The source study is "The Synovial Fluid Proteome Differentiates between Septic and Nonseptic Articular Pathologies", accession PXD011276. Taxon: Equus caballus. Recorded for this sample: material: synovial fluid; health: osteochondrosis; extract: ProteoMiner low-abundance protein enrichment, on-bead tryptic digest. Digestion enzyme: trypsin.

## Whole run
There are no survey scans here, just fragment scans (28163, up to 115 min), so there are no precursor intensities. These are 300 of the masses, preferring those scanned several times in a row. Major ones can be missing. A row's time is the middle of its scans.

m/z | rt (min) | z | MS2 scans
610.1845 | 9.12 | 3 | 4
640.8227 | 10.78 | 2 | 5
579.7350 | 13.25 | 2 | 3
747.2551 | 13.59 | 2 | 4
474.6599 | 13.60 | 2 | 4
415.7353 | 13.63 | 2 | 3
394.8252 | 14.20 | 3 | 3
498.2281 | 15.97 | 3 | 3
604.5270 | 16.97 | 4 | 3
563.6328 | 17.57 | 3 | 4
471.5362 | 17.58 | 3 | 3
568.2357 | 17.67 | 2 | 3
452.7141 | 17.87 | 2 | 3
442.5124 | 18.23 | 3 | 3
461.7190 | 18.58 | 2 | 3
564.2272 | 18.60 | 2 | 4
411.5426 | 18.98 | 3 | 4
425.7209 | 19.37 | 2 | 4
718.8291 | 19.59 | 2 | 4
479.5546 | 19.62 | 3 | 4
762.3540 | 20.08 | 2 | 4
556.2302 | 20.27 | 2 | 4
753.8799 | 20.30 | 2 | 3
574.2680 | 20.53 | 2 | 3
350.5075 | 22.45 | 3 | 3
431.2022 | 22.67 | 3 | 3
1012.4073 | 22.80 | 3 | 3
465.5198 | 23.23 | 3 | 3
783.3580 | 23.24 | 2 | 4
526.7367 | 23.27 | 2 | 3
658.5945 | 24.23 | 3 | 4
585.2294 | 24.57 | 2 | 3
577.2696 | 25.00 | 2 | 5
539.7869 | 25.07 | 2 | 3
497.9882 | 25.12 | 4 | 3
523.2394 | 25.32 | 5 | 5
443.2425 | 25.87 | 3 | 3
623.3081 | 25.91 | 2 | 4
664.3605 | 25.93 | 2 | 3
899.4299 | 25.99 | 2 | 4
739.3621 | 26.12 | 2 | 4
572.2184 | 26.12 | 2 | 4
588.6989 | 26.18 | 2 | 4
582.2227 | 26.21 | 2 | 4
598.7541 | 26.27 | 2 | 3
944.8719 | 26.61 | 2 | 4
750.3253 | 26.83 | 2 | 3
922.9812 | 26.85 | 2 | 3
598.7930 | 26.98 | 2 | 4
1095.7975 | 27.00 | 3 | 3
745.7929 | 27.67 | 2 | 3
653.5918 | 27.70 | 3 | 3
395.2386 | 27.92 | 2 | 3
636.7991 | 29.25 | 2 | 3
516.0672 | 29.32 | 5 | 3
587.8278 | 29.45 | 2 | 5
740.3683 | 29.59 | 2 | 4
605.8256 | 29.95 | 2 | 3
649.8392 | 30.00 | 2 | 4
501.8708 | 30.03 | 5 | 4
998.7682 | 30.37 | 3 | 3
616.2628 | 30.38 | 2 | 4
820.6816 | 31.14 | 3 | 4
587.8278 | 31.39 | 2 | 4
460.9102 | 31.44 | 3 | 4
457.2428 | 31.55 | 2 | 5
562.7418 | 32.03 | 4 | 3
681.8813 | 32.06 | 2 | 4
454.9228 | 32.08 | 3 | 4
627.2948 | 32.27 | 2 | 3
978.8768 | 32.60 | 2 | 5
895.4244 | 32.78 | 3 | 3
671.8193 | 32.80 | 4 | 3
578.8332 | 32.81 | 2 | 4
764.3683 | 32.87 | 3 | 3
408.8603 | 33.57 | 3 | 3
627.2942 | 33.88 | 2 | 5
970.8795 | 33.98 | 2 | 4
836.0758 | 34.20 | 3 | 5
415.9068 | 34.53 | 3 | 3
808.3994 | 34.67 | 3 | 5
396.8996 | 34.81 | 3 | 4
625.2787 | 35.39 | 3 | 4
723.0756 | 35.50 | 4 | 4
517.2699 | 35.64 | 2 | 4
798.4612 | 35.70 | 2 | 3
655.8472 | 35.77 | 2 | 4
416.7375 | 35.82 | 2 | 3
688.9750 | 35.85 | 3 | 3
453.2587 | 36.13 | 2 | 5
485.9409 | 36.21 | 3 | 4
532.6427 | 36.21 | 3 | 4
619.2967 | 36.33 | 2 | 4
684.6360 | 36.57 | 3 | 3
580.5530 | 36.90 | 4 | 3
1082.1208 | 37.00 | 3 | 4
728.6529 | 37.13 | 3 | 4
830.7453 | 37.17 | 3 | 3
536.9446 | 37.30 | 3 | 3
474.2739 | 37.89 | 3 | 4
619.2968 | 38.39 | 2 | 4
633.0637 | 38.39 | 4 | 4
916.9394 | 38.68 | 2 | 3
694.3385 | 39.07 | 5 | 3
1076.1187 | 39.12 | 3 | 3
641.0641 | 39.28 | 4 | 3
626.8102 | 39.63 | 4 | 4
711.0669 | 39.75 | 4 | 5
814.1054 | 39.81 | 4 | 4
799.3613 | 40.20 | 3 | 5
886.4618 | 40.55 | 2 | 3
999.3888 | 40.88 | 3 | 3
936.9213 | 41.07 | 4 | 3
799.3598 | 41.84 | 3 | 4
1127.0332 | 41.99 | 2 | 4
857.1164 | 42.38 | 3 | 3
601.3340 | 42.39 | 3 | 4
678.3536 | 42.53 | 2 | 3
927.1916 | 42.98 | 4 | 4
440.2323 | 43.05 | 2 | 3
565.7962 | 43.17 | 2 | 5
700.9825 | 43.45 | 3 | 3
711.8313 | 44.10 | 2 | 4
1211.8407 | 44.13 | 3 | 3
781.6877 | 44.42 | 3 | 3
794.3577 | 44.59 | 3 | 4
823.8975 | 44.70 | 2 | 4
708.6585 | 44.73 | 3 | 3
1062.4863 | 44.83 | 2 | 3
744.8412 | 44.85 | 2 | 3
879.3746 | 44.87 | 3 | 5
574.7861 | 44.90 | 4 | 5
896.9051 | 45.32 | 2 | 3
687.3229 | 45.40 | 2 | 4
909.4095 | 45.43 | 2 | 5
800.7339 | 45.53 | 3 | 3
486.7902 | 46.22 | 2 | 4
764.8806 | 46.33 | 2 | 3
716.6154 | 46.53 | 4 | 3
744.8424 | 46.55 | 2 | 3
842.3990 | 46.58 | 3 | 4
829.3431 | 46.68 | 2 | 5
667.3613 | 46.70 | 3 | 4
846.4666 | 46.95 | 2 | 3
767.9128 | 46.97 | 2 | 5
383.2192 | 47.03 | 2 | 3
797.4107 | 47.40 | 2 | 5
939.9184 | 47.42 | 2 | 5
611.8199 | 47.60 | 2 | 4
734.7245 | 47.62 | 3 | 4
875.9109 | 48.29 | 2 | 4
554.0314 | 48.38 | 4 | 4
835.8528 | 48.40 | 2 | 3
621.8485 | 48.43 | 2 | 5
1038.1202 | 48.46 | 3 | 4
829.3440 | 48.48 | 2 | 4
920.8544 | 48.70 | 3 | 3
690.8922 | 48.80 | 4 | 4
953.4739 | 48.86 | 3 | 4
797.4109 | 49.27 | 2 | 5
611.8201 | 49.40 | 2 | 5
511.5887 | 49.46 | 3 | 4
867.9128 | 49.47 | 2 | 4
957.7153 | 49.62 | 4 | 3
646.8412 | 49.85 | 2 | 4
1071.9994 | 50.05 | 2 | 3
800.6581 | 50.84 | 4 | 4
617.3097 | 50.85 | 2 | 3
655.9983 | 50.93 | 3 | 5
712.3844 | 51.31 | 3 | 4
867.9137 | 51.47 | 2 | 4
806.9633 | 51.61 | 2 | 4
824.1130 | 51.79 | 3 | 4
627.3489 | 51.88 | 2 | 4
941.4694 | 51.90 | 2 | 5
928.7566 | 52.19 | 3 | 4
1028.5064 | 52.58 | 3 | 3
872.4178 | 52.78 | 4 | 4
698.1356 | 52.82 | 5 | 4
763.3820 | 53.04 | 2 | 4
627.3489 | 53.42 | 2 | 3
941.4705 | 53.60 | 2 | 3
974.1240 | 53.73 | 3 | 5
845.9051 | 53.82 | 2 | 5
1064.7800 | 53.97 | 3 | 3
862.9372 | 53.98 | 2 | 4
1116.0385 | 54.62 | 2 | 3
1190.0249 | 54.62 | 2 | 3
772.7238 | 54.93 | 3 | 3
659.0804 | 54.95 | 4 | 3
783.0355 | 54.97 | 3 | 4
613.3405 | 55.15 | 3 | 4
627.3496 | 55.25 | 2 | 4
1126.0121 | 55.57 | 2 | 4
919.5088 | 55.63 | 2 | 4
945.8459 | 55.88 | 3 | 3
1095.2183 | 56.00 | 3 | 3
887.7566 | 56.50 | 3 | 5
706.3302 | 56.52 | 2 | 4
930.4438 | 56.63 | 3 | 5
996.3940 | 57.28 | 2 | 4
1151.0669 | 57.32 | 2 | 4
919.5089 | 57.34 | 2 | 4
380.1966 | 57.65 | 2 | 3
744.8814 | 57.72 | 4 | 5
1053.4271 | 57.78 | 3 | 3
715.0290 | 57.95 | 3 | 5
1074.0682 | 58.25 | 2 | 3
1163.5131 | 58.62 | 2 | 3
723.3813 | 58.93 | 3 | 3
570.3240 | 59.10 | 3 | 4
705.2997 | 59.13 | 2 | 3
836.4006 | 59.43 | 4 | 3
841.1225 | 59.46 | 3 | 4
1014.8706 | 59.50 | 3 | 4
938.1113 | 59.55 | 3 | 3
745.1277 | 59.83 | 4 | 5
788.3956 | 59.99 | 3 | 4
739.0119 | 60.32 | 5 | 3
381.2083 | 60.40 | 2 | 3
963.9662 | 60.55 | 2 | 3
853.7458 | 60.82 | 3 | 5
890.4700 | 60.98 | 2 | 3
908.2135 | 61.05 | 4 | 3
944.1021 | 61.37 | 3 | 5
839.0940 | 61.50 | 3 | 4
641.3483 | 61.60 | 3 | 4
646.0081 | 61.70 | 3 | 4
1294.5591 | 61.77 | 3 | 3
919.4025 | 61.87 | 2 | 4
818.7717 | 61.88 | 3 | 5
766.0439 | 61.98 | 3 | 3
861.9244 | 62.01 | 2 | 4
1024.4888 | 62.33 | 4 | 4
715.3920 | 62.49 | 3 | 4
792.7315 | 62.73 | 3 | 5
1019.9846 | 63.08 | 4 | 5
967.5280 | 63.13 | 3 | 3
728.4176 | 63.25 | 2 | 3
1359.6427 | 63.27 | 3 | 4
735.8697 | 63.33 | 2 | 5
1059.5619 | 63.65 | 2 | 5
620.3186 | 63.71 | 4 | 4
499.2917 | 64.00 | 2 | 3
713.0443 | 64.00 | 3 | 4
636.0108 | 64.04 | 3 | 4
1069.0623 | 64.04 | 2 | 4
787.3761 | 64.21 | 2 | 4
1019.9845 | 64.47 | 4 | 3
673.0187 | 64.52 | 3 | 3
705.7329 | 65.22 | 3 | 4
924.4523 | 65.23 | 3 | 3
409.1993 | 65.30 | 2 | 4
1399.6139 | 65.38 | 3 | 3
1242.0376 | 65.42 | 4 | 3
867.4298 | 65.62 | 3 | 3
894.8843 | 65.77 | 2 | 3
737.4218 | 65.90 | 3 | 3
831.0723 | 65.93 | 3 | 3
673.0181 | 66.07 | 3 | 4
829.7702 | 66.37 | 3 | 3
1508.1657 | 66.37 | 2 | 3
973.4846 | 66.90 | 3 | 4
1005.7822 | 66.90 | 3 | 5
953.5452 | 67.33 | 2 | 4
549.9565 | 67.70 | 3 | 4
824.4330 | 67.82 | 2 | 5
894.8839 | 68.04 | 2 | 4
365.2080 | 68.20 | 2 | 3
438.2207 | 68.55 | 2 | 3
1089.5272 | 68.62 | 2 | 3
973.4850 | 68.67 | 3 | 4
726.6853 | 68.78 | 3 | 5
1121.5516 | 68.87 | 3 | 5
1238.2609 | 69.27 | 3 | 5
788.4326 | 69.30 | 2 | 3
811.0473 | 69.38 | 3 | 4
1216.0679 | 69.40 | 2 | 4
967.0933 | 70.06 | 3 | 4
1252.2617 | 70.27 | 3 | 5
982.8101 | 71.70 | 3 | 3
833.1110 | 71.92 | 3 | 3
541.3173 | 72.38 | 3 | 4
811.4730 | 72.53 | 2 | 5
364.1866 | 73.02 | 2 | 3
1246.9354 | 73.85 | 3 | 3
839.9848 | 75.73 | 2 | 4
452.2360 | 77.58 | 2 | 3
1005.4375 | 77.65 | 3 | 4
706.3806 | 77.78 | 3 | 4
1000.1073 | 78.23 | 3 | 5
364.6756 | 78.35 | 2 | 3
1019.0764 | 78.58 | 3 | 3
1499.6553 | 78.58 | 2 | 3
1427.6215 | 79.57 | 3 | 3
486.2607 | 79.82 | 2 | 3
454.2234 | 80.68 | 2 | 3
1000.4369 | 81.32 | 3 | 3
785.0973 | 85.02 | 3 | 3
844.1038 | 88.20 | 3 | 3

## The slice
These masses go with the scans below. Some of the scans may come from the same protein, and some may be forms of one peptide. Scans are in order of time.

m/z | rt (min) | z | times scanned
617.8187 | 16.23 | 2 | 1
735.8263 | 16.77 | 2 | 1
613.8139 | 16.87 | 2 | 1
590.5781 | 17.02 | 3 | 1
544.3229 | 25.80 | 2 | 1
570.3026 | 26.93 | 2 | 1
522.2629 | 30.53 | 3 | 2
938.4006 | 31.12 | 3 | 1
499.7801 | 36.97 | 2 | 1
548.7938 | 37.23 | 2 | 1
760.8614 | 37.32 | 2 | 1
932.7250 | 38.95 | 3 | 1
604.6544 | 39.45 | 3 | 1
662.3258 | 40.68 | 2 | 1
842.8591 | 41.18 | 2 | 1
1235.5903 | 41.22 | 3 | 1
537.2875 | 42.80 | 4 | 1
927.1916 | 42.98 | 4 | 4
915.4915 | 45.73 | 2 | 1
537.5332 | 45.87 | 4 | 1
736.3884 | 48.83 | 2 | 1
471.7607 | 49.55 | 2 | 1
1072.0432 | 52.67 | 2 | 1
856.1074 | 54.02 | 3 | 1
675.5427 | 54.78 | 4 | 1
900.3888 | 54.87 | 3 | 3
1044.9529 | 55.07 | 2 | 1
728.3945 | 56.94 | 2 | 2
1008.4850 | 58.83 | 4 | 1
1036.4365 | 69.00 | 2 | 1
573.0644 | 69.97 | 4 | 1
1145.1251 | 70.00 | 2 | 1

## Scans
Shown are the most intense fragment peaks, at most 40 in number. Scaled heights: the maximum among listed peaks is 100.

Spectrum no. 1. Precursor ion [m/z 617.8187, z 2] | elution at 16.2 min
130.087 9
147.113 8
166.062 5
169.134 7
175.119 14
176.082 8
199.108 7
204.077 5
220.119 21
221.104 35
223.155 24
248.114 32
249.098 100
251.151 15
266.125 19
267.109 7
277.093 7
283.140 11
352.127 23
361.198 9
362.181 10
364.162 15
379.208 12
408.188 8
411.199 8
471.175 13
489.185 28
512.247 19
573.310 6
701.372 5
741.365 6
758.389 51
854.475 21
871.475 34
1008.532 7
Annotation: {"175.119": "y1", "199.108": "a2", "364.162": "b3", "573.310": "y5", "701.372": "y6", "741.365": "y7-NH3", "758.389": "y7", "871.475": "y8", "1008.532": "y9"}
Shortlist:
  PEHLGQNGVQR - 99%
From: Complement C3 (C3, A0A9L0RG95)

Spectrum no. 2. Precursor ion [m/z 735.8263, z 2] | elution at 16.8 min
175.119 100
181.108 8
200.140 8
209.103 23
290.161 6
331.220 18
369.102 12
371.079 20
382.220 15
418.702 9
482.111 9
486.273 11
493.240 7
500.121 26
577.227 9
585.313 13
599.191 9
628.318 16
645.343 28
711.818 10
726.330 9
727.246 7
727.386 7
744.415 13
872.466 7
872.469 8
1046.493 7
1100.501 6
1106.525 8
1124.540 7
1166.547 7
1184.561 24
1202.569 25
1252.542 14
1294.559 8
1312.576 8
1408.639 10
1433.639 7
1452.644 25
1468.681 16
Annotation: {"175.119": "y1", "331.220": "y2", "482.111": "b5-H2O", "486.273": "y8++", "500.121": "b5", "599.191": "b6", "628.318": "y5-NH3", "645.343": "y5", "727.246": "b7", "727.386": "y6-NH3", "744.415": "y6", "872.469": "y7", "1106.525": "y9-H2O", "1124.540": "y9"}
Shortlist:
  SGSDEVQVGQERR with an aluminium ion in place of three protons (+23.958 Da); the site is not settled - 90%
From: Complement C3 (C3, A0A9L0RG95)

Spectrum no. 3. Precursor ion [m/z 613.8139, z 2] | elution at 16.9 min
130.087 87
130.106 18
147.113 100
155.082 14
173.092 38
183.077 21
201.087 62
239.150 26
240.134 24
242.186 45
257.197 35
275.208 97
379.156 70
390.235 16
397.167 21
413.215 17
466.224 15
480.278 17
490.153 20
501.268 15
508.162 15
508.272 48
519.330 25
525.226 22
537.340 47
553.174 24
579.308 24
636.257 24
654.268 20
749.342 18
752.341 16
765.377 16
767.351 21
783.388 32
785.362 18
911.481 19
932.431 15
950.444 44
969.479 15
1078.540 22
Annotation: {"130.087": "y1-NH3", "147.113": "y1", "173.092": "a2", "183.077": "b2-H2O", "201.087": "b2", "242.186": "internal LK", "257.197": "y2-H2O", "275.208": "y2", "390.235": "y3", "501.268": "y4-H2O", "508.272": "internal LKLE[Cation:Al]", "537.340": "b5-H2O", "654.268": "y5-H2O", "767.351": "y6-H2O", "785.362": "y6"}
Shortlist:
  EALKLEEDKK with an aluminium ion in place of three protons (+23.958 Da); the site is not settled - 90%
From: Complement C3 (C3, A0A9L0RG95)

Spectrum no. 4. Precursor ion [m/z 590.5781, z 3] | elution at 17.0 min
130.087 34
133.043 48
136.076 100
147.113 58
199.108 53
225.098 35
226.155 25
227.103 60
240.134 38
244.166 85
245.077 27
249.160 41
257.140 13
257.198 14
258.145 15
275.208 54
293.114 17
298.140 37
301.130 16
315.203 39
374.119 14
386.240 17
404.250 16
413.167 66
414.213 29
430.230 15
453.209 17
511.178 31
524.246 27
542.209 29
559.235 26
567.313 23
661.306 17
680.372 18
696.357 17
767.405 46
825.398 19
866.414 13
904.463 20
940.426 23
Annotation: {"130.087": "y1-NH3", "133.043": "imm(C(cam))", "136.076": "imm(Y)", "147.113": "y1", "199.108": "a2", "227.103": "b2", "240.134": "internal EK-H2O", "245.077": "internal DE", "257.198": "y2-H2O", "258.145": "internal EK", "275.208": "y2", "293.114": "internal EY", "298.140": "b3", "374.119": "internal DEE", "386.240": "y3-H2O", "404.250": "y3", "413.167": "b4", "542.209": "b5", "567.313": "y4", "696.357": "y5", "825.398": "y6", "940.426": "y7"}
Shortlist:
  PEADEC[Carbamidomethyl]QDEEYEKK - 99%
From: Complement C3 (C3, A0A9L0RG95)

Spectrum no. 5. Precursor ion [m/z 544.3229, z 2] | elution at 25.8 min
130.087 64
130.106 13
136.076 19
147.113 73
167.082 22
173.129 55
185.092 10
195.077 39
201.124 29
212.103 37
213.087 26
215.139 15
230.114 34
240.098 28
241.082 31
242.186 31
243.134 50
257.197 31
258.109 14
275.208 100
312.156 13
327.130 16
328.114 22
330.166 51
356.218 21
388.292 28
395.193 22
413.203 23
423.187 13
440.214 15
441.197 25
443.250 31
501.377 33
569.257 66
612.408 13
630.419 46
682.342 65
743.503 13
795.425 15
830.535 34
Annotation: {"130.087": "y1-NH3", "147.113": "y1", "173.129": "internal SL-CO", "201.124": "internal SL", "215.139": "internal LE-CO", "230.114": "a2", "240.098": "b2-H2O", "241.082": "b2-NH3", "242.186": "internal IK", "243.134": "internal LE", "257.197": "y2-H2O", "258.109": "b2", "275.208": "y2", "312.156": "internal ESL-H2O", "327.130": "b3-H2O", "328.114": "b3-NH3", "330.166": "internal ESL", "356.218": "internal LEL", "388.292": "y3", "440.214": "b4-H2O", "441.197": "b4-NH3", "443.250": "internal SLEL", "501.377": "y4", "569.257": "b5-H2O", "612.408": "y5-H2O", "630.419": "y5", "682.342": "b6-H2O", "743.503": "y6", "795.425": "b7-H2O", "830.535": "y7"}
Shortlist:
  QESLELIKK - 99%
From: Complement C3 (C3, A0A9L0RG95)

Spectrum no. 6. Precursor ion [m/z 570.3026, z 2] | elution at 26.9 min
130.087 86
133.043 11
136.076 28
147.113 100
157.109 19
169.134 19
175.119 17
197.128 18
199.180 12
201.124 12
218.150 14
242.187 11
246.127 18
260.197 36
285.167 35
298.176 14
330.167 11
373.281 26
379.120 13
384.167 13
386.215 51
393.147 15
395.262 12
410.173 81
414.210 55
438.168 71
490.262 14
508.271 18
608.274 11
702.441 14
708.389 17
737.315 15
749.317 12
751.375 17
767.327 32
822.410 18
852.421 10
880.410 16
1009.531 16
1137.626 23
Annotation: {"130.087": "y1-NH3", "147.113": "y1", "201.124": "internal SL", "242.187": "y2-H2O", "260.197": "y2", "285.167": "b2", "330.167": "internal SLE", "373.281": "y3", "384.167": "b6++", "410.173": "a3", "438.168": "b3", "702.441": "y6", "749.317": "b6-H2O", "767.327": "b6", "852.421": "a7", "880.410": "b7"}
Shortlist:
  RQESLELIK + an aluminium ion in place of three protons (+23.958 Da) (site open) - 90%
From: Complement C3 (C3, A0A9L0RG95)

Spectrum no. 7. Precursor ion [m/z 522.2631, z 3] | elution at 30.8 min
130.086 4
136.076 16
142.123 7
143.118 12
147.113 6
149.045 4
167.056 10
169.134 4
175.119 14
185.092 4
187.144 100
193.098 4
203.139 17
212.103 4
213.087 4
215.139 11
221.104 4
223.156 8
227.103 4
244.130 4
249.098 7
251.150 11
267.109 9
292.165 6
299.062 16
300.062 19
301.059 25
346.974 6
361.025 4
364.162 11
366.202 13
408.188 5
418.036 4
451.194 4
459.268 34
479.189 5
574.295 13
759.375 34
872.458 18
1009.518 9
Annotation: {"175.119": "y1", "185.092": "internal DP-CO", "187.144": "a2", "213.087": "internal DP", "215.139": "b2", "223.156": "internal HL-CO", "227.103": "internal PE", "249.098": "internal EH-H2O", "251.150": "internal HL", "267.109": "internal EH", "364.162": "internal PEH", "459.268": "y4", "479.189": "internal DPEH", "574.295": "y5", "759.375": "y7", "872.458": "y8", "1009.518": "y9"}
Shortlist:
  TLDPEHLGQN[Deamidated]GVQR - 98%
From: Complement C3 (C3, A0A9L0RG95)

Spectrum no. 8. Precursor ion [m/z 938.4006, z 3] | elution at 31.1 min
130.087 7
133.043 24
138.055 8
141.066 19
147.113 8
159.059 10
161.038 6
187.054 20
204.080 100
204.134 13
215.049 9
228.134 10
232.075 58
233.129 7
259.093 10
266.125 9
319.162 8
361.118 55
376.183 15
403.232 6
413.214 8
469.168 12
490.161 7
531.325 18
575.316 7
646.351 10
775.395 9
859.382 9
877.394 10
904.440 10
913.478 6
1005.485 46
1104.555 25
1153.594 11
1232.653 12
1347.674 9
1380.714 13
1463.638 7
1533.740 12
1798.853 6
Annotation: {"130.087": "y1-NH3", "133.043": "a1", "147.113": "y1", "204.080": "a2", "232.075": "b2", "259.093": "internal EE", "266.125": "internal HQ", "361.118": "b3", "490.161": "b4", "531.325": "y4", "646.351": "y5", "775.395": "y6", "904.440": "y7", "1005.485": "y8", "1104.555": "y9", "1232.653": "y10", "1347.674": "y11", "1533.740": "y13", "1798.853": "y15"}
Shortlist:
  C[Carbamidomethyl]AEESC[Carbamidomethyl]FMHQADDKVTEEDRLDK - 99%
From: Complement C3 (C3, A0A9L0RG95)

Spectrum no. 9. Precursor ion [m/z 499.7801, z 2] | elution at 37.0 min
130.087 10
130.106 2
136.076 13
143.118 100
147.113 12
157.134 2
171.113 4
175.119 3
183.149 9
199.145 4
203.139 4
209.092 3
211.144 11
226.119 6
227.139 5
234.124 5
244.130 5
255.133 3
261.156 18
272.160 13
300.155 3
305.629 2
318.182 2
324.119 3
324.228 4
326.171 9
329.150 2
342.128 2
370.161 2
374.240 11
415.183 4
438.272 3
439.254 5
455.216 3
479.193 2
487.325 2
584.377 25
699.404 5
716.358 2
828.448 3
Annotation: {"130.087": "y1-NH3", "143.118": "a1", "147.113": "y1", "171.113": "b1", "183.149": "internal PL-CO", "211.144": "internal PL", "244.130": "y2-NH3", "261.156": "y2", "272.160": "a2", "300.155": "b2", "324.119": "internal EDP-H2O", "324.228": "internal PLL", "326.171": "internal DPL", "342.128": "internal EDP", "374.240": "y3", "415.183": "b3", "438.272": "internal PLLN", "439.254": "internal DPLL", "455.216": "internal EDPL", "487.325": "y4", "584.377": "y5", "699.404": "y6", "828.448": "y7"}
Shortlist:
  [Carbamidomethyl]-LEDPLLNK - 90%
From: Complement C3 (C3, A0A9L0RG95)

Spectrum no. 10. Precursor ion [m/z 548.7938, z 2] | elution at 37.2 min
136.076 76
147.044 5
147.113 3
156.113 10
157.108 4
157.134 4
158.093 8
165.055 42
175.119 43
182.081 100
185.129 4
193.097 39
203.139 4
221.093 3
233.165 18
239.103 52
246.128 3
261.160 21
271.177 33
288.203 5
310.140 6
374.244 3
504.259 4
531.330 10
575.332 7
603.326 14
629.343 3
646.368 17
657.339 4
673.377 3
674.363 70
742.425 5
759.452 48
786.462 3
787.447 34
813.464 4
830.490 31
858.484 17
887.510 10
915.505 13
Annotation: {"136.076": "imm(Y)", "157.134": "internal AI-CO", "182.081": "y1", "185.129": "internal AI", "221.093": "y2-H2O", "239.103": "y2", "310.140": "y3", "504.259": "b4", "575.332": "a5", "603.326": "b5", "646.368": "a6", "657.339": "b6-NH3", "674.363": "b6", "759.452": "a7", "787.447": "b7", "830.490": "a8", "858.484": "b8", "887.510": "a9", "915.505": "b9"}
Shortlist:
  RPYSVAIAGY - 99%
From: Complement C3 (C3, A0A9L0RG95)

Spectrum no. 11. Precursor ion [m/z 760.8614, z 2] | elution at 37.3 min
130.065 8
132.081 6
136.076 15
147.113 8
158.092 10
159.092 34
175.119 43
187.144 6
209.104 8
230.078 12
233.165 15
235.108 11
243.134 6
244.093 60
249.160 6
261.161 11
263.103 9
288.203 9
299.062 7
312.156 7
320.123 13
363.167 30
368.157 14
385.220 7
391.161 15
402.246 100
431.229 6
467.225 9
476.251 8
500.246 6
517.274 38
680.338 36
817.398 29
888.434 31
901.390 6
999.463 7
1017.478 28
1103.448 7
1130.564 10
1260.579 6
Annotation: {"136.076": "imm(Y)", "158.092": "y1-NH3", "175.119": "y1", "209.104": "internal AH", "230.078": "internal N[Deamidated]N", "233.165": "internal FL-CO", "235.108": "internal DF-CO", "243.134": "internal LE", "244.093": "b3", "261.161": "internal FL", "263.103": "internal DF", "288.203": "y2", "320.123": "internal GDF", "363.167": "a4", "385.220": "y3-NH3", "391.161": "b4", "402.246": "y3", "500.246": "y4-NH3", "517.274": "y4", "680.338": "y5", "817.398": "y6", "888.434": "y7", "999.463": "y8-H2O", "1017.478": "y8", "1130.564": "y9"}
Shortlist:
  AGDFLEAHYN[Deamidated]NLR - 99%
From: Complement C3 (C3, A0A9L0RG95)

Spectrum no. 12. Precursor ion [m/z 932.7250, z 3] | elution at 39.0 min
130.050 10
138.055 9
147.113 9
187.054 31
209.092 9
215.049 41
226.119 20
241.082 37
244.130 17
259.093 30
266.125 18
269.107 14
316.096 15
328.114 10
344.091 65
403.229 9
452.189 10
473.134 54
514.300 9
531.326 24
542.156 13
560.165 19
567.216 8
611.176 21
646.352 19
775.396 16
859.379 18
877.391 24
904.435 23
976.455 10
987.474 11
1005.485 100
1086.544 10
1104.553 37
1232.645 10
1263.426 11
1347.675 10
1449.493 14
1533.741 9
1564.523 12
Against scan 8, the neutral mass is about 17.03 Da lighter. Shared peaks include that scan's y5, y6, y7, y8, y9, y10, y11 and y13. Shifted by that mass: scan 8's b2 to 215.049, b3 to 344.091, b4 to 473.134.
Annotation: {"147.113": "y1", "187.054": "a2", "215.049": "b2", "241.082": "internal EE-H2O", "244.130": "y2-H2O", "259.093": "internal EE", "266.125": "internal HQ", "269.107": "internal MH", "316.096": "a3", "344.091": "b3", "452.189": "internal HQAD", "473.134": "b4", "514.300": "y4-NH3", "531.326": "y4", "542.156": "b5-H2O", "560.165": "b5", "646.352": "y5", "775.396": "y6", "904.435": "y7", "987.474": "y8-H2O", "1005.485": "y8", "1086.544": "y9-H2O", "1104.553": "y9", "1232.645": "y10", "1263.426": "b10", "1347.675": "y11", "1449.493": "b12", "1533.741": "y13", "1564.523": "b13"}
Shortlist:
  C[Pyro-carbamidomethyl]AEESC[Carbamidomethyl]FMHQADDKVTEEDRLDK - 75%
From: Complement C3 (C3, A0A9L0RG95), if the peptide is right

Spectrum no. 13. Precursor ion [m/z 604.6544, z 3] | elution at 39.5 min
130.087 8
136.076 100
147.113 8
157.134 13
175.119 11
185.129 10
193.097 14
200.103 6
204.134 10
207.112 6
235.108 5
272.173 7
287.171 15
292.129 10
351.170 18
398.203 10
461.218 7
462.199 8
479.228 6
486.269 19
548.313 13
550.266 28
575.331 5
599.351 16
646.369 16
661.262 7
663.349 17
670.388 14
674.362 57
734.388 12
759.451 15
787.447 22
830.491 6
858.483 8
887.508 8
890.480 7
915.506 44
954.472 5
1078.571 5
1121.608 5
Relative to scan 10, this peptide measures about 715.37 Da heavier. Recurring here: scan 10's b6, b7, b8 and b9. Shifted by that mass: scan 10's y2 to 954.472 (y9 here).
Annotation: {"130.087": "y1-NH3", "136.076": "imm(Y)", "147.113": "y1", "157.134": "internal AI-CO", "185.129": "internal AI", "200.103": "internal AQ", "204.134": "y2", "207.112": "internal YA-CO", "235.108": "internal YA", "287.171": "y3-CH4SO", "292.129": "internal AGY", "351.170": "y3", "461.218": "y4-H2O", "462.199": "y4-NH3", "479.228": "y4", "486.269": "y5-CH4SO", "550.266": "y5", "599.351": "y6-CH4SO", "646.369": "a6", "663.349": "y6", "670.388": "y7-CH4SO", "674.362": "b6", "734.388": "y7", "759.451": "a7", "787.447": "b7", "830.491": "a8", "858.483": "b8", "887.508": "a9", "890.480": "y9-CH4SO", "915.506": "b9", "954.472": "y9", "1078.571": "b10"}
Shortlist:
  RPYSVAIAGYALAQM[Oxidation]GK - 99%
From: Complement C3 (C3, A0A9L0RG95)

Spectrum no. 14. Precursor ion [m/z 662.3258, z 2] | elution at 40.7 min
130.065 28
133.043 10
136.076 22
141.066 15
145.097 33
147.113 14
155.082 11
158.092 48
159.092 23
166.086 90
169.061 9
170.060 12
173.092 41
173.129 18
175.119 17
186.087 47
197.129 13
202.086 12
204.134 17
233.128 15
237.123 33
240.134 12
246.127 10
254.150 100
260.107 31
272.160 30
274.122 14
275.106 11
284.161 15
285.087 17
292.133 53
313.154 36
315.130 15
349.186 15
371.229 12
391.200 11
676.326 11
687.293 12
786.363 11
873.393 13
Annotation: {"158.092": "a2", "166.086": "y1", "169.061": "b2-NH3", "186.087": "b2", "237.123": "y2", "315.130": "b3", "687.293": "b6", "786.363": "b7", "873.393": "b8"}
Shortlist:
  NAEEKDVSLTAF - 99%
From: Complement C3 (C3, A0A9L0RG95)

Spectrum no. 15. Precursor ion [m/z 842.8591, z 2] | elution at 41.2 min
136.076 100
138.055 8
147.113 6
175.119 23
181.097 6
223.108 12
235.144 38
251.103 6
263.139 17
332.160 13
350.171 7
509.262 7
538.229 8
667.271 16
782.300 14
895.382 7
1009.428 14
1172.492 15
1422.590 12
Annotation: nothing assigned
Shortlist: no reliable match

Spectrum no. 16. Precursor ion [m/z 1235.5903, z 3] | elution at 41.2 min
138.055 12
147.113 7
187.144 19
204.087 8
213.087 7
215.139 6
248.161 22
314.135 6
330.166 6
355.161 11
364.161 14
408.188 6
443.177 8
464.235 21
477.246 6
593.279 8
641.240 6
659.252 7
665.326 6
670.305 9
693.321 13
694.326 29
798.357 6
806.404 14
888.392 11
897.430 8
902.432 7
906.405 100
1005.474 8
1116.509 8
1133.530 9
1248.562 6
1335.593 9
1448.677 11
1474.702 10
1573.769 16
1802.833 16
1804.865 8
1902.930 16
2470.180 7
Annotation: {"147.113": "y1", "187.144": "a2", "213.087": "internal DP", "215.139": "b2", "248.161": "y2", "314.135": "internal PDT", "330.166": "b3", "355.161": "internal PAAD", "364.161": "internal PEH", "443.177": "internal PDTE", "464.235": "y4", "477.246": "internal PEHL", "593.279": "y5", "659.252": "internal PDTESE", "665.326": "a6", "693.321": "b6", "694.326": "y6", "806.404": "b7", "888.392": "y8-H2O", "902.432": "b16++", "906.405": "y8", "1005.474": "y9", "1116.509": "y10-NH3", "1133.530": "y10", "1248.562": "y11", "1335.593": "y12", "1448.677": "y13", "1802.833": "y17", "1902.930": "b17"}
Shortlist:
  TLDPEHLGQNGVQREEVPAADLSDQVPDTESETK - 99%
From: Complement C3 (C3, A0A9L0RG95)

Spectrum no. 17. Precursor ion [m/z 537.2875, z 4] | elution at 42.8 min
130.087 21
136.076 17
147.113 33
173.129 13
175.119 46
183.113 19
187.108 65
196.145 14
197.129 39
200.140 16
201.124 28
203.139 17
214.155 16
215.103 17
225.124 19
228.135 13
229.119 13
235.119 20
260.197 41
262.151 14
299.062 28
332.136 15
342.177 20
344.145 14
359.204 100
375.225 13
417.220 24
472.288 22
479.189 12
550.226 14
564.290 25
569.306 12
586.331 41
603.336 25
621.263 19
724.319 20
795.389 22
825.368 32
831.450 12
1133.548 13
Annotation: {"175.119": "y1", "187.108": "a2", "215.103": "b2", "228.135": "y4-NH3++", "262.151": "y2", "342.177": "y3-NH3", "359.204": "y3", "472.288": "y4", "569.306": "y5-NH3", "586.331": "y5"}
Shortlist:
  DVPNHKDLNLDVSINLPSR - 90%
From: Complement C3 (C3, A0A9L0RG95)

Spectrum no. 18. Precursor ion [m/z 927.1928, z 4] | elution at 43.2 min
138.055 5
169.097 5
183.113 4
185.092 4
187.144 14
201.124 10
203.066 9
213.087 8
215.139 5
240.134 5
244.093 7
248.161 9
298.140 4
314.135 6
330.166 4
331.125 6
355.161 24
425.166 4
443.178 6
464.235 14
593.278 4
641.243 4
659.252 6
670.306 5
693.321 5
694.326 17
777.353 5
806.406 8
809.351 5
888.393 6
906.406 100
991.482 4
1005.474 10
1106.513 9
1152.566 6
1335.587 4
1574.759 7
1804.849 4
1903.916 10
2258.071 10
Relative to scan 16, the neutral mass is about 0.99 Da heavier. Shared peaks include that scan's b7, y2, y4, y5, y6, y8, y9 and y12. Shifted by that mass: that scan's b17 to 1903.916.
Annotation: {"169.097": "internal PA", "183.113": "internal LS-H2O", "185.092": "internal DP-CO", "187.144": "a2", "201.124": "internal LS", "203.066": "internal SD", "213.087": "internal DP", "215.139": "b2", "240.134": "internal PAA", "244.093": "internal QN[Deamidated]", "248.161": "y2", "314.135": "internal PDT", "330.166": "b3", "331.125": "internal SDQ", "355.161": "internal PAAD", "443.178": "internal PDTE", "464.235": "y4", "593.278": "y5", "659.252": "internal PDTESE", "693.321": "b6", "694.326": "y6", "806.406": "b7", "809.351": "y7", "888.393": "y8-H2O", "906.406": "y8", "991.482": "b9", "1005.474": "y9", "1106.513": "b10", "1335.587": "y12", "1804.849": "b16", "1903.916": "b17", "2258.071": "b21"}
Shortlist:
  TLDPEHLGQN[Deamidated]GVQREEVPAADLSDQVPDTESETK - 95%
From: Complement C3 (C3, A0A9L0RG95)

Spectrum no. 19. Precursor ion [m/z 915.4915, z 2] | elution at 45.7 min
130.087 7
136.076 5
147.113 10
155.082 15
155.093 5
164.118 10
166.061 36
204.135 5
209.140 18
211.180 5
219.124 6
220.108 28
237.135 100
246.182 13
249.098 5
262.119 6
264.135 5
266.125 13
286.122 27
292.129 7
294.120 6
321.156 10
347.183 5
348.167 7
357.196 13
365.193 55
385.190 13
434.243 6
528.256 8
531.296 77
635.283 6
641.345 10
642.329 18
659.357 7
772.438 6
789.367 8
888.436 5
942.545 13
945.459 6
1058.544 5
Annotation: {"130.087": "y1-NH3", "136.076": "imm(Y)", "147.113": "y1", "155.082": "internal PG", "209.140": "a2", "219.124": "b2-H2O", "237.135": "b2", "246.182": "y2", "262.119": "internal FN", "264.135": "internal QY-CO", "266.125": "internal HQ", "286.122": "internal PGM", "292.129": "internal QY", "347.183": "b3-H2O", "348.167": "b3-NH3", "365.193": "b3", "385.190": "internal PGMV", "434.243": "y4", "528.256": "b4", "531.296": "y5", "641.345": "b11-H2O++", "642.329": "y6-NH3", "659.357": "y6", "772.438": "y7", "789.367": "b6", "888.436": "b7", "942.545": "y9", "945.459": "b8", "1058.544": "b9"}
Shortlist:
  VHQYFNVGLIQPGMVK - 99%
From: Complement C3 (C3, A0A9L0RG95)

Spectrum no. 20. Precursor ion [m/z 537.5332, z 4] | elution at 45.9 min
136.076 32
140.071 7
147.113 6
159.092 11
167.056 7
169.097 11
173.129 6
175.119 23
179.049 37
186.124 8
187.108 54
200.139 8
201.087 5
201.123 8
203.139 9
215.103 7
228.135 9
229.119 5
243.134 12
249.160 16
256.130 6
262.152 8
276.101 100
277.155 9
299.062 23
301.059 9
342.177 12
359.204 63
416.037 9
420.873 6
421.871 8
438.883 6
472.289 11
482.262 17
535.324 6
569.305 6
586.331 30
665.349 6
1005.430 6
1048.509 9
Annotation: {"175.119": "y1", "187.108": "a2", "215.103": "b2", "228.135": "y4-NH3++", "262.152": "y2", "342.177": "y3-NH3", "359.204": "y3", "472.289": "y4", "569.305": "y5-NH3", "586.331": "y5"}
Shortlist:
  DVPDHKDLNLDVSINLPSR - 90%
From: Complement C3 (C3, A0A9L0RG95) (or a close relative)

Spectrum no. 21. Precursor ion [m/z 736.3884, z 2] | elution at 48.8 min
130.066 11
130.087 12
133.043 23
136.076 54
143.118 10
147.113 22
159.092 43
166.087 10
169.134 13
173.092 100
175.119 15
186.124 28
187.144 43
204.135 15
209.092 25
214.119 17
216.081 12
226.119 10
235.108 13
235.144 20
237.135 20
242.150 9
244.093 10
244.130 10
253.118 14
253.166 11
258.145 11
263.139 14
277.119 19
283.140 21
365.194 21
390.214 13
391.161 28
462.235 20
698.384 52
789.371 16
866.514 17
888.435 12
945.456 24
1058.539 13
Against scan 19, this peptide measures about 358.21 Da lighter. Shared peaks include that scan's b2, b3, b6, b7, b8 and b9. Shifted by that mass: that scan's y5 to 173.092 (y2 here).
Annotation: {"136.076": "imm(Y)", "173.092": "y2", "237.135": "b2", "283.140": "y3-H2O", "365.194": "b3", "789.371": "b6", "888.435": "b7", "945.456": "b8", "1058.539": "b9"}
Shortlist:
  VHQYFNVGLIQPG - 99%
From: Complement C3 (C3, A0A9L0RG95)

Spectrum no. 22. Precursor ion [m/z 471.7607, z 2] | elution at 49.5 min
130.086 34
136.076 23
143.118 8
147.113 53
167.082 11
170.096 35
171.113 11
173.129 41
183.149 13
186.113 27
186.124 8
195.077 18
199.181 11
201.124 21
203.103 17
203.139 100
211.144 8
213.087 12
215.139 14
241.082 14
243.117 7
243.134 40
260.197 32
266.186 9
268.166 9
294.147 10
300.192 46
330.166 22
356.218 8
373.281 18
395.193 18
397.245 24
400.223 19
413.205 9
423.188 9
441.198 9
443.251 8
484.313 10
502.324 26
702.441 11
Compared with scan 6, the neutral mass is about 197.08 Da lighter. Shared peaks include scan 6's y1, y2, y3 and y6. Moved by the same mass: scan 6's b3 to 241.082 (b2 here).
Annotation: {"130.086": "y1-NH3", "147.113": "y1", "213.087": "a2", "241.082": "b2", "260.197": "y2", "330.166": "internal ESL", "356.218": "internal LEL", "373.281": "y3", "413.205": "a4", "423.188": "b4-H2O", "441.198": "b4", "443.251": "internal SLEL", "484.313": "y4-H2O", "502.324": "y4", "702.441": "y6"}
Shortlist:
  [Gln->pyro-Glu]-QESLELIK - 99%
From: Complement C3 (C3, A0A9L0RG95)

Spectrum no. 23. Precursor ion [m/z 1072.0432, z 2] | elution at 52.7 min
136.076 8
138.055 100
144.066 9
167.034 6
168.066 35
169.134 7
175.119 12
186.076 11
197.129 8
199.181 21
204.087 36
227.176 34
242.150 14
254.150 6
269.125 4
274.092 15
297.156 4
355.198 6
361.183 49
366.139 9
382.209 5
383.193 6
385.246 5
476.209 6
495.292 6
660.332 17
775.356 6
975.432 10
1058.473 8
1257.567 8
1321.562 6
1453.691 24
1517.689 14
Annotation: {"175.119": "y1", "199.181": "a2", "227.176": "b2", "355.198": "internal GTPV", "361.183": "y3", "476.209": "y4", "660.332": "y6", "775.356": "y7", "975.432": "y9", "1058.473": "y10-CH4SO", "1257.567": "y12-CH4SO", "1321.562": "y12", "1453.691": "y14-CH4SO", "1517.689": "y14"}
Shortlist:
  ILLQGTPVAQM[Oxidation]AEDAIDGER - 90%
From: Complement C3 (C3, A0A9L0RG95)

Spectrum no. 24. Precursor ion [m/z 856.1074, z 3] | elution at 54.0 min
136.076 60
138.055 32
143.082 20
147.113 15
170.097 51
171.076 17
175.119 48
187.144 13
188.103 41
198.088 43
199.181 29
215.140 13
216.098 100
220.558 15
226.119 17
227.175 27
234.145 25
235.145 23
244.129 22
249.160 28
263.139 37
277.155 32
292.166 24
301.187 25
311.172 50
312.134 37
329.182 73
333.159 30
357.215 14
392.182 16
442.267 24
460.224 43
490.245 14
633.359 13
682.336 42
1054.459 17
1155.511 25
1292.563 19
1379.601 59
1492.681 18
Annotation: {"136.076": "imm(Y)", "175.119": "y1", "187.144": "internal TL-CO", "188.103": "a2", "198.088": "b2-H2O", "199.181": "internal LI-CO", "215.140": "internal TL", "216.098": "b2", "227.175": "internal LI", "244.129": "internal DK", "249.160": "internal IY-CO", "277.155": "internal IY", "301.187": "a3", "311.172": "b3-H2O", "329.182": "b3", "333.159": "y5-NH3++", "357.215": "internal LDK", "392.182": "internal YLD", "442.267": "b4", "682.336": "y5", "1054.459": "y8", "1155.511": "y9", "1292.563": "y10", "1379.601": "y11", "1492.681": "y12"}
Shortlist:
  NTLIIYLDKISHTQEDC[Carbamidomethyl]LSFR - 99%
From: Complement C3 (C3, A0A9L0RG95)

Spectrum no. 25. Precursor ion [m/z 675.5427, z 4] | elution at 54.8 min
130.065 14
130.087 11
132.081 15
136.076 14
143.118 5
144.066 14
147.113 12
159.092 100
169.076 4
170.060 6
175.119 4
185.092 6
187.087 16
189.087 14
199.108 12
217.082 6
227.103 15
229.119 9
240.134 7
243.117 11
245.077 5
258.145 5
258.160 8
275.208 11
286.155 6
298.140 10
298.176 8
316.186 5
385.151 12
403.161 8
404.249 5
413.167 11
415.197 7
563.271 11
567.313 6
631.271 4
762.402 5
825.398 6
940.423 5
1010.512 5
Relative to scan 4, the neutral mass is about 929.43 Da heavier. The peaks in common include scan 4's y1, y2, y3, y4, y6 and y7.
Annotation: {"130.087": "y1-NH3", "136.076": "imm(Y)", "147.113": "y1", "159.092": "imm(W)", "189.087": "a2", "199.108": "internal PE-CO", "217.082": "b2", "227.103": "internal PE", "229.119": "internal VE", "240.134": "internal EK-H2O", "245.077": "internal DE", "258.145": "internal EK", "258.160": "internal WV-CO", "275.208": "y2", "286.155": "internal WV", "298.140": "internal PEA", "385.151": "b3-H2O", "403.161": "b3", "404.249": "y3", "413.167": "internal PEAD", "415.197": "internal WVE", "567.313": "y4", "631.271": "b5", "825.398": "y6", "940.423": "y7"}
Shortlist:
  DTWVELWPEADEC[Carbamidomethyl]QDEEYEKK - 90%
From: Complement C3 (C3, A0A9L0RG95)

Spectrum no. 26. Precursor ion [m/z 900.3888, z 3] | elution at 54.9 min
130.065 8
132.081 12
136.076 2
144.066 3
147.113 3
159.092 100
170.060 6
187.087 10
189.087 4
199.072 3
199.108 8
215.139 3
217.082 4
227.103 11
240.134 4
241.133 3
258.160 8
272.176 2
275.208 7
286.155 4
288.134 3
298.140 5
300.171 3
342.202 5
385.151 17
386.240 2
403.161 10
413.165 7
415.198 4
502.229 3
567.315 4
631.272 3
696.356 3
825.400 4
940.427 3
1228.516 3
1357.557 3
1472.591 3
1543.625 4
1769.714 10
The same neutral mass as scan 25, at another charge and at about the same time. Shared peaks include that scan's b2, b3, b5, y1, y2, y4, y6 and y7.
Annotation: {"136.076": "imm(Y)", "147.113": "y1", "159.092": "imm(W)", "189.087": "a2", "199.072": "b2-H2O", "199.108": "internal PE-CO", "217.082": "b2", "227.103": "internal PE", "258.160": "internal WV-CO", "272.176": "internal LW-CO", "275.208": "y2", "286.155": "internal WV", "288.134": "internal TW", "298.140": "internal PEA", "300.171": "internal LW", "342.202": "internal VEL", "385.151": "b3-H2O", "386.240": "y3-H2O", "403.161": "b3", "413.165": "internal PEAD", "415.198": "internal WVE", "502.229": "b4", "567.315": "y4", "631.272": "b5", "696.356": "y5", "825.400": "y6", "940.427": "y7", "1228.516": "y9", "1357.557": "y10", "1472.591": "y11", "1543.625": "y12", "1769.714": "y14"}
Shortlist:
  DTWVELWPEADEC[Carbamidomethyl]QDEEYEKK - 99%
From: Complement C3 (C3, A0A9L0RG95)

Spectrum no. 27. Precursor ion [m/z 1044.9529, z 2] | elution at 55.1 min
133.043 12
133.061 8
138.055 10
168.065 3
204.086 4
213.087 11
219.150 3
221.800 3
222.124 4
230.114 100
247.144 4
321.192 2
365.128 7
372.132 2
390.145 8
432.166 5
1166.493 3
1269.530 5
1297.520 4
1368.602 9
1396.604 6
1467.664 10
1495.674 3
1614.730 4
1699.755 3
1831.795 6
Annotation: {"133.043": "a1", "133.061": "y1", "213.087": "y2-NH3", "219.150": "internal VF-CO", "230.114": "y2", "247.144": "internal VF", "365.128": "internal FGC[Carbamidomethyl]", "372.132": "y3-H2O", "390.145": "y3", "432.166": "b3", "1166.493": "b10", "1269.530": "a11", "1297.520": "b11", "1368.602": "a12", "1396.604": "b12", "1495.674": "b13", "1699.755": "b15"}
Shortlist:
  C[Carbamidomethyl]RDLGSFSENMVVFGC[Carbamidomethyl]PN - 90%
From: Complement C3 (C3, A0A9L0RG95)

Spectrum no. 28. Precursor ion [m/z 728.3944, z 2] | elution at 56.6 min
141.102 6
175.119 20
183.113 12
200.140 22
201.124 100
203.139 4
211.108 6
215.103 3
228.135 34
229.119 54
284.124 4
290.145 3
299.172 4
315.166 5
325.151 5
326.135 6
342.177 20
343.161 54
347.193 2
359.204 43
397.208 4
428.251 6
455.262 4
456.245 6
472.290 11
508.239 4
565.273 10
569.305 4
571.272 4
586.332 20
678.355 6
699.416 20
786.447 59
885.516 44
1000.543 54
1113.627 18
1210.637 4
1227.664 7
Compared with scan 17, the neutral mass is about 690.35 Da lighter. Shared peaks include scan 17's y1, y3, y4 and y5.
Annotation: {"175.119": "y1", "200.140": "internal LN-CO", "201.124": "a2", "211.108": "b2-H2O", "215.103": "internal DV", "228.135": "internal LN", "229.119": "b2", "315.166": "a3", "325.151": "b3-H2O", "326.135": "b3-NH3", "342.177": "y3-NH3", "343.161": "b3", "359.204": "y3", "428.251": "a4", "455.262": "y4-NH3", "456.245": "b4", "472.290": "y4", "569.305": "y5-NH3", "571.272": "b5", "586.332": "y5", "699.416": "y6", "786.447": "y7", "885.516": "y8", "1000.543": "y9", "1113.627": "y10", "1210.637": "y11-NH3", "1227.664": "y11"}
Shortlist:
  DLNLDVSINLPSR - 99%
From: Complement C3 (C3, A0A9L0RG95)

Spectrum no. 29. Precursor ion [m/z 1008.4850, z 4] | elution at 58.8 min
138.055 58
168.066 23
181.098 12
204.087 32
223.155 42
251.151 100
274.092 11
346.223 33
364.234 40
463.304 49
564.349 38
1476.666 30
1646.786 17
Annotation: {"223.155": "a2", "251.151": "b2", "346.223": "b3-H2O", "364.234": "b3", "463.304": "b4", "564.349": "b5", "1476.666": "y11", "1646.786": "y13"}
Shortlist:
  HLIVTPSGC[Carbamidomethyl]GEQN[Deamidated]M[Oxidation]ISMTPTVIAVHYLDQTEQWEK isolated at M+1 - 15%
  HLIVTPSGC[Carbamidomethyl]GEQNM[Oxidation]ISMTPTVIAVHYLDQTEQWEK isolated at M+2 - 15%
  HLIVTPSGC[Carbamidomethyl]GEQNMISM[Oxidation]TPTVIAVHYLDQTEQWEK isolated at M+2 - 15%
From: Complement C3 (C3, A0A9L0RG95), if the peptide is right

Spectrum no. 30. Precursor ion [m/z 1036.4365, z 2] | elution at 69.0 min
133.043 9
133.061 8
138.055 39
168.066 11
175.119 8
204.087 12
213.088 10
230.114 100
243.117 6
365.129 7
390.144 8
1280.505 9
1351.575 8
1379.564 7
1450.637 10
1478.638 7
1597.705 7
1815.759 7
Annotation: {"133.043": "a1", "133.061": "y1", "213.088": "y2-NH3", "230.114": "y2", "365.129": "internal FGC[Carbamidomethyl]", "390.144": "y3", "1280.505": "b11", "1351.575": "a12", "1379.564": "b12", "1450.637": "a13", "1478.638": "b13"}
Shortlist:
  C[Carbamidomethyl]RDLGSFSEN[Ammonia-loss]MVVFGC[Carbamidomethyl]PN - 35%
From: Complement C3 (C3, A0A9L0RG95), if the peptide is right

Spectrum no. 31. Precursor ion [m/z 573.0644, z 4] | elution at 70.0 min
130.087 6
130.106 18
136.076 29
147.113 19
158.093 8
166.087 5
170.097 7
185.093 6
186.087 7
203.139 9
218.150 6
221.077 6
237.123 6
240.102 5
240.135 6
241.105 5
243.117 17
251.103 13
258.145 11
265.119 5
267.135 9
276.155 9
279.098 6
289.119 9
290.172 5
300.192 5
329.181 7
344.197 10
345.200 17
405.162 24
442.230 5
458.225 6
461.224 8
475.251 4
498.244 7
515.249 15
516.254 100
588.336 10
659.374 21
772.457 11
Annotation: {"130.087": "y1-NH3", "147.113": "y1", "158.093": "a2", "186.087": "b2", "218.150": "y2", "300.192": "internal VSL", "329.181": "y3-H2O", "442.230": "internal ALQE", "458.225": "y4-NH3", "475.251": "y4", "588.336": "y5", "659.374": "y6", "772.457": "y7"}
Shortlist:
  NAEEKDVSLTAFVLIALQEAK - 90%
From: Complement C3 (C3, A0A9L0RG95)

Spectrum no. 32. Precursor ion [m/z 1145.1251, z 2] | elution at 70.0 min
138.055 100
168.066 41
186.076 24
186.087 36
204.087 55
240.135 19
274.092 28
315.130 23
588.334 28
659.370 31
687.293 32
Same neutral mass as scan 31, in a different charge state and at about the same time. Recurring here: scan 31's b2, y5 and y6.
Annotation: {"186.087": "b2", "315.130": "b3", "588.334": "y5", "659.370": "y6", "687.293": "b6"}
Shortlist:
  NAEEKDVSLTAFVLIALQEAK - 90%
From: Complement C3 (C3, A0A9L0RG95)

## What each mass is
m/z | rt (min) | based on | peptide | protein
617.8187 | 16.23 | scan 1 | PEHLGQNGVQR | Complement C3 (A0A9L0RG95)
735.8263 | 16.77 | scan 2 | SGSDEVQVGQERR with an aluminium ion in place of three protons (+23.958 Da) (unlocalised) | Complement C3 (A0A9L0RG95)
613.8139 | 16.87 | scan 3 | EALKLEEDKK with an aluminium ion in place of three protons (+23.958 Da) (unlocalised) | Complement C3 (A0A9L0RG95)
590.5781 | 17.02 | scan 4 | PEADEC[Carbamidomethyl]QDEEYEKK | Complement C3 (A0A9L0RG95)
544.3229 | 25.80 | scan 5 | QESLELIKK | Complement C3 (A0A9L0RG95)
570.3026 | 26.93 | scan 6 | RQESLELIK + an aluminium ion in place of three protons (+23.958 Da) (site open) | Complement C3 (A0A9L0RG95)
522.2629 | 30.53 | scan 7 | TLDPEHLGQN[Deamidated]GVQR | Complement C3 (A0A9L0RG95)
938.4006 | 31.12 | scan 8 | C[Carbamidomethyl]AEESC[Carbamidomethyl]FMHQADDKVTEEDRLDK | Complement C3 (A0A9L0RG95)
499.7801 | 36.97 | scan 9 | [Carbamidomethyl]-LEDPLLNK | Complement C3 (A0A9L0RG95)
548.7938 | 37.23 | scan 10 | RPYSVAIAGY | Complement C3 (A0A9L0RG95)
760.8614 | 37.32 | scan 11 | AGDFLEAHYN[Deamidated]NLR | Complement C3 (A0A9L0RG95)
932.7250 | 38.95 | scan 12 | C[Pyro-carbamidomethyl]AEESC[Carbamidomethyl]FMHQADDKVTEEDRLDK (uncertain) | Complement C3 (A0A9L0RG95), if the peptide is right
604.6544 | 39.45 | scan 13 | RPYSVAIAGYALAQM[Oxidation]GK | Complement C3 (A0A9L0RG95)
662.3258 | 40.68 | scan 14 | NAEEKDVSLTAF | Complement C3 (A0A9L0RG95)
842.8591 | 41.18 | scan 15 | not assigned | -
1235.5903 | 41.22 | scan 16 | TLDPEHLGQNGVQREEVPAADLSDQVPDTESETK | Complement C3 (A0A9L0RG95)
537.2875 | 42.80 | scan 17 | DVPNHKDLNLDVSINLPSR | Complement C3 (A0A9L0RG95)
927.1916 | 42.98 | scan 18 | TLDPEHLGQN[Deamidated]GVQREEVPAADLSDQVPDTESETK | Complement C3 (A0A9L0RG95)
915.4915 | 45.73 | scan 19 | VHQYFNVGLIQPGMVK | Complement C3 (A0A9L0RG95)
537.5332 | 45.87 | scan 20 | DVPDHKDLNLDVSINLPSR | Complement C3 (A0A9L0RG95) (or a close relative)
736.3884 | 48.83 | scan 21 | VHQYFNVGLIQPG | Complement C3 (A0A9L0RG95)
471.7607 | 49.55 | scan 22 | [Gln->pyro-Glu]-QESLELIK | Complement C3 (A0A9L0RG95)
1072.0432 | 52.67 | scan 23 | ILLQGTPVAQM[Oxidation]AEDAIDGER | Complement C3 (A0A9L0RG95)
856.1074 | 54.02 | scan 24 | NTLIIYLDKISHTQEDC[Carbamidomethyl]LSFR | Complement C3 (A0A9L0RG95)
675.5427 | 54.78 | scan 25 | DTWVELWPEADEC[Carbamidomethyl]QDEEYEKK | Complement C3 (A0A9L0RG95)
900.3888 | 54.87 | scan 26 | DTWVELWPEADEC[Carbamidomethyl]QDEEYEKK | Complement C3 (A0A9L0RG95)
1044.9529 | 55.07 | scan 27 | C[Carbamidomethyl]RDLGSFSENMVVFGC[Carbamidomethyl]PN | Complement C3 (A0A9L0RG95)
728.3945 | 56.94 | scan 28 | DLNLDVSINLPSR | Complement C3 (A0A9L0RG95)
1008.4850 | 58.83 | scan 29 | HLIVTPSGC[Carbamidomethyl]GEQN[Deamidated]M[Oxidation]ISMTPTVIAVHYLDQTEQWEK isolated at M+1 (only a guess) | Complement C3 (A0A9L0RG95), if the peptide is right
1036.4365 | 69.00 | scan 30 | C[Carbamidomethyl]RDLGSFSEN[Ammonia-loss]MVVFGC[Carbamidomethyl]PN (only a guess) | Complement C3 (A0A9L0RG95), if the peptide is right
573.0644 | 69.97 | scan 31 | NAEEKDVSLTAFVLIALQEAK | Complement C3 (A0A9L0RG95)
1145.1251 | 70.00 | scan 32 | NAEEKDVSLTAFVLIALQEAK | Complement C3 (A0A9L0RG95)

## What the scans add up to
- Scans 1, 2, 3, 4, 5, 6, 7, 8, 9, 10, 11, 13, 14, 16, 17, 18, 19, 20, 21, 22, 23, 24, 25, 26, 27, 28, 31 and 32: 25 peptides of Complement C3 (C3, A0A9L0RG95). These scans cover residues 1019-1072, 1115-1124, 1208-1228, 1245-1282, 1358-1376, 1515-1551, 1586-1608, 1644-1656, 1665-1674 and 1698-1736 of its 1736 residues. 1 of the peptides could also come from a close relative. Scans 12, 29 and 30 may belong here too.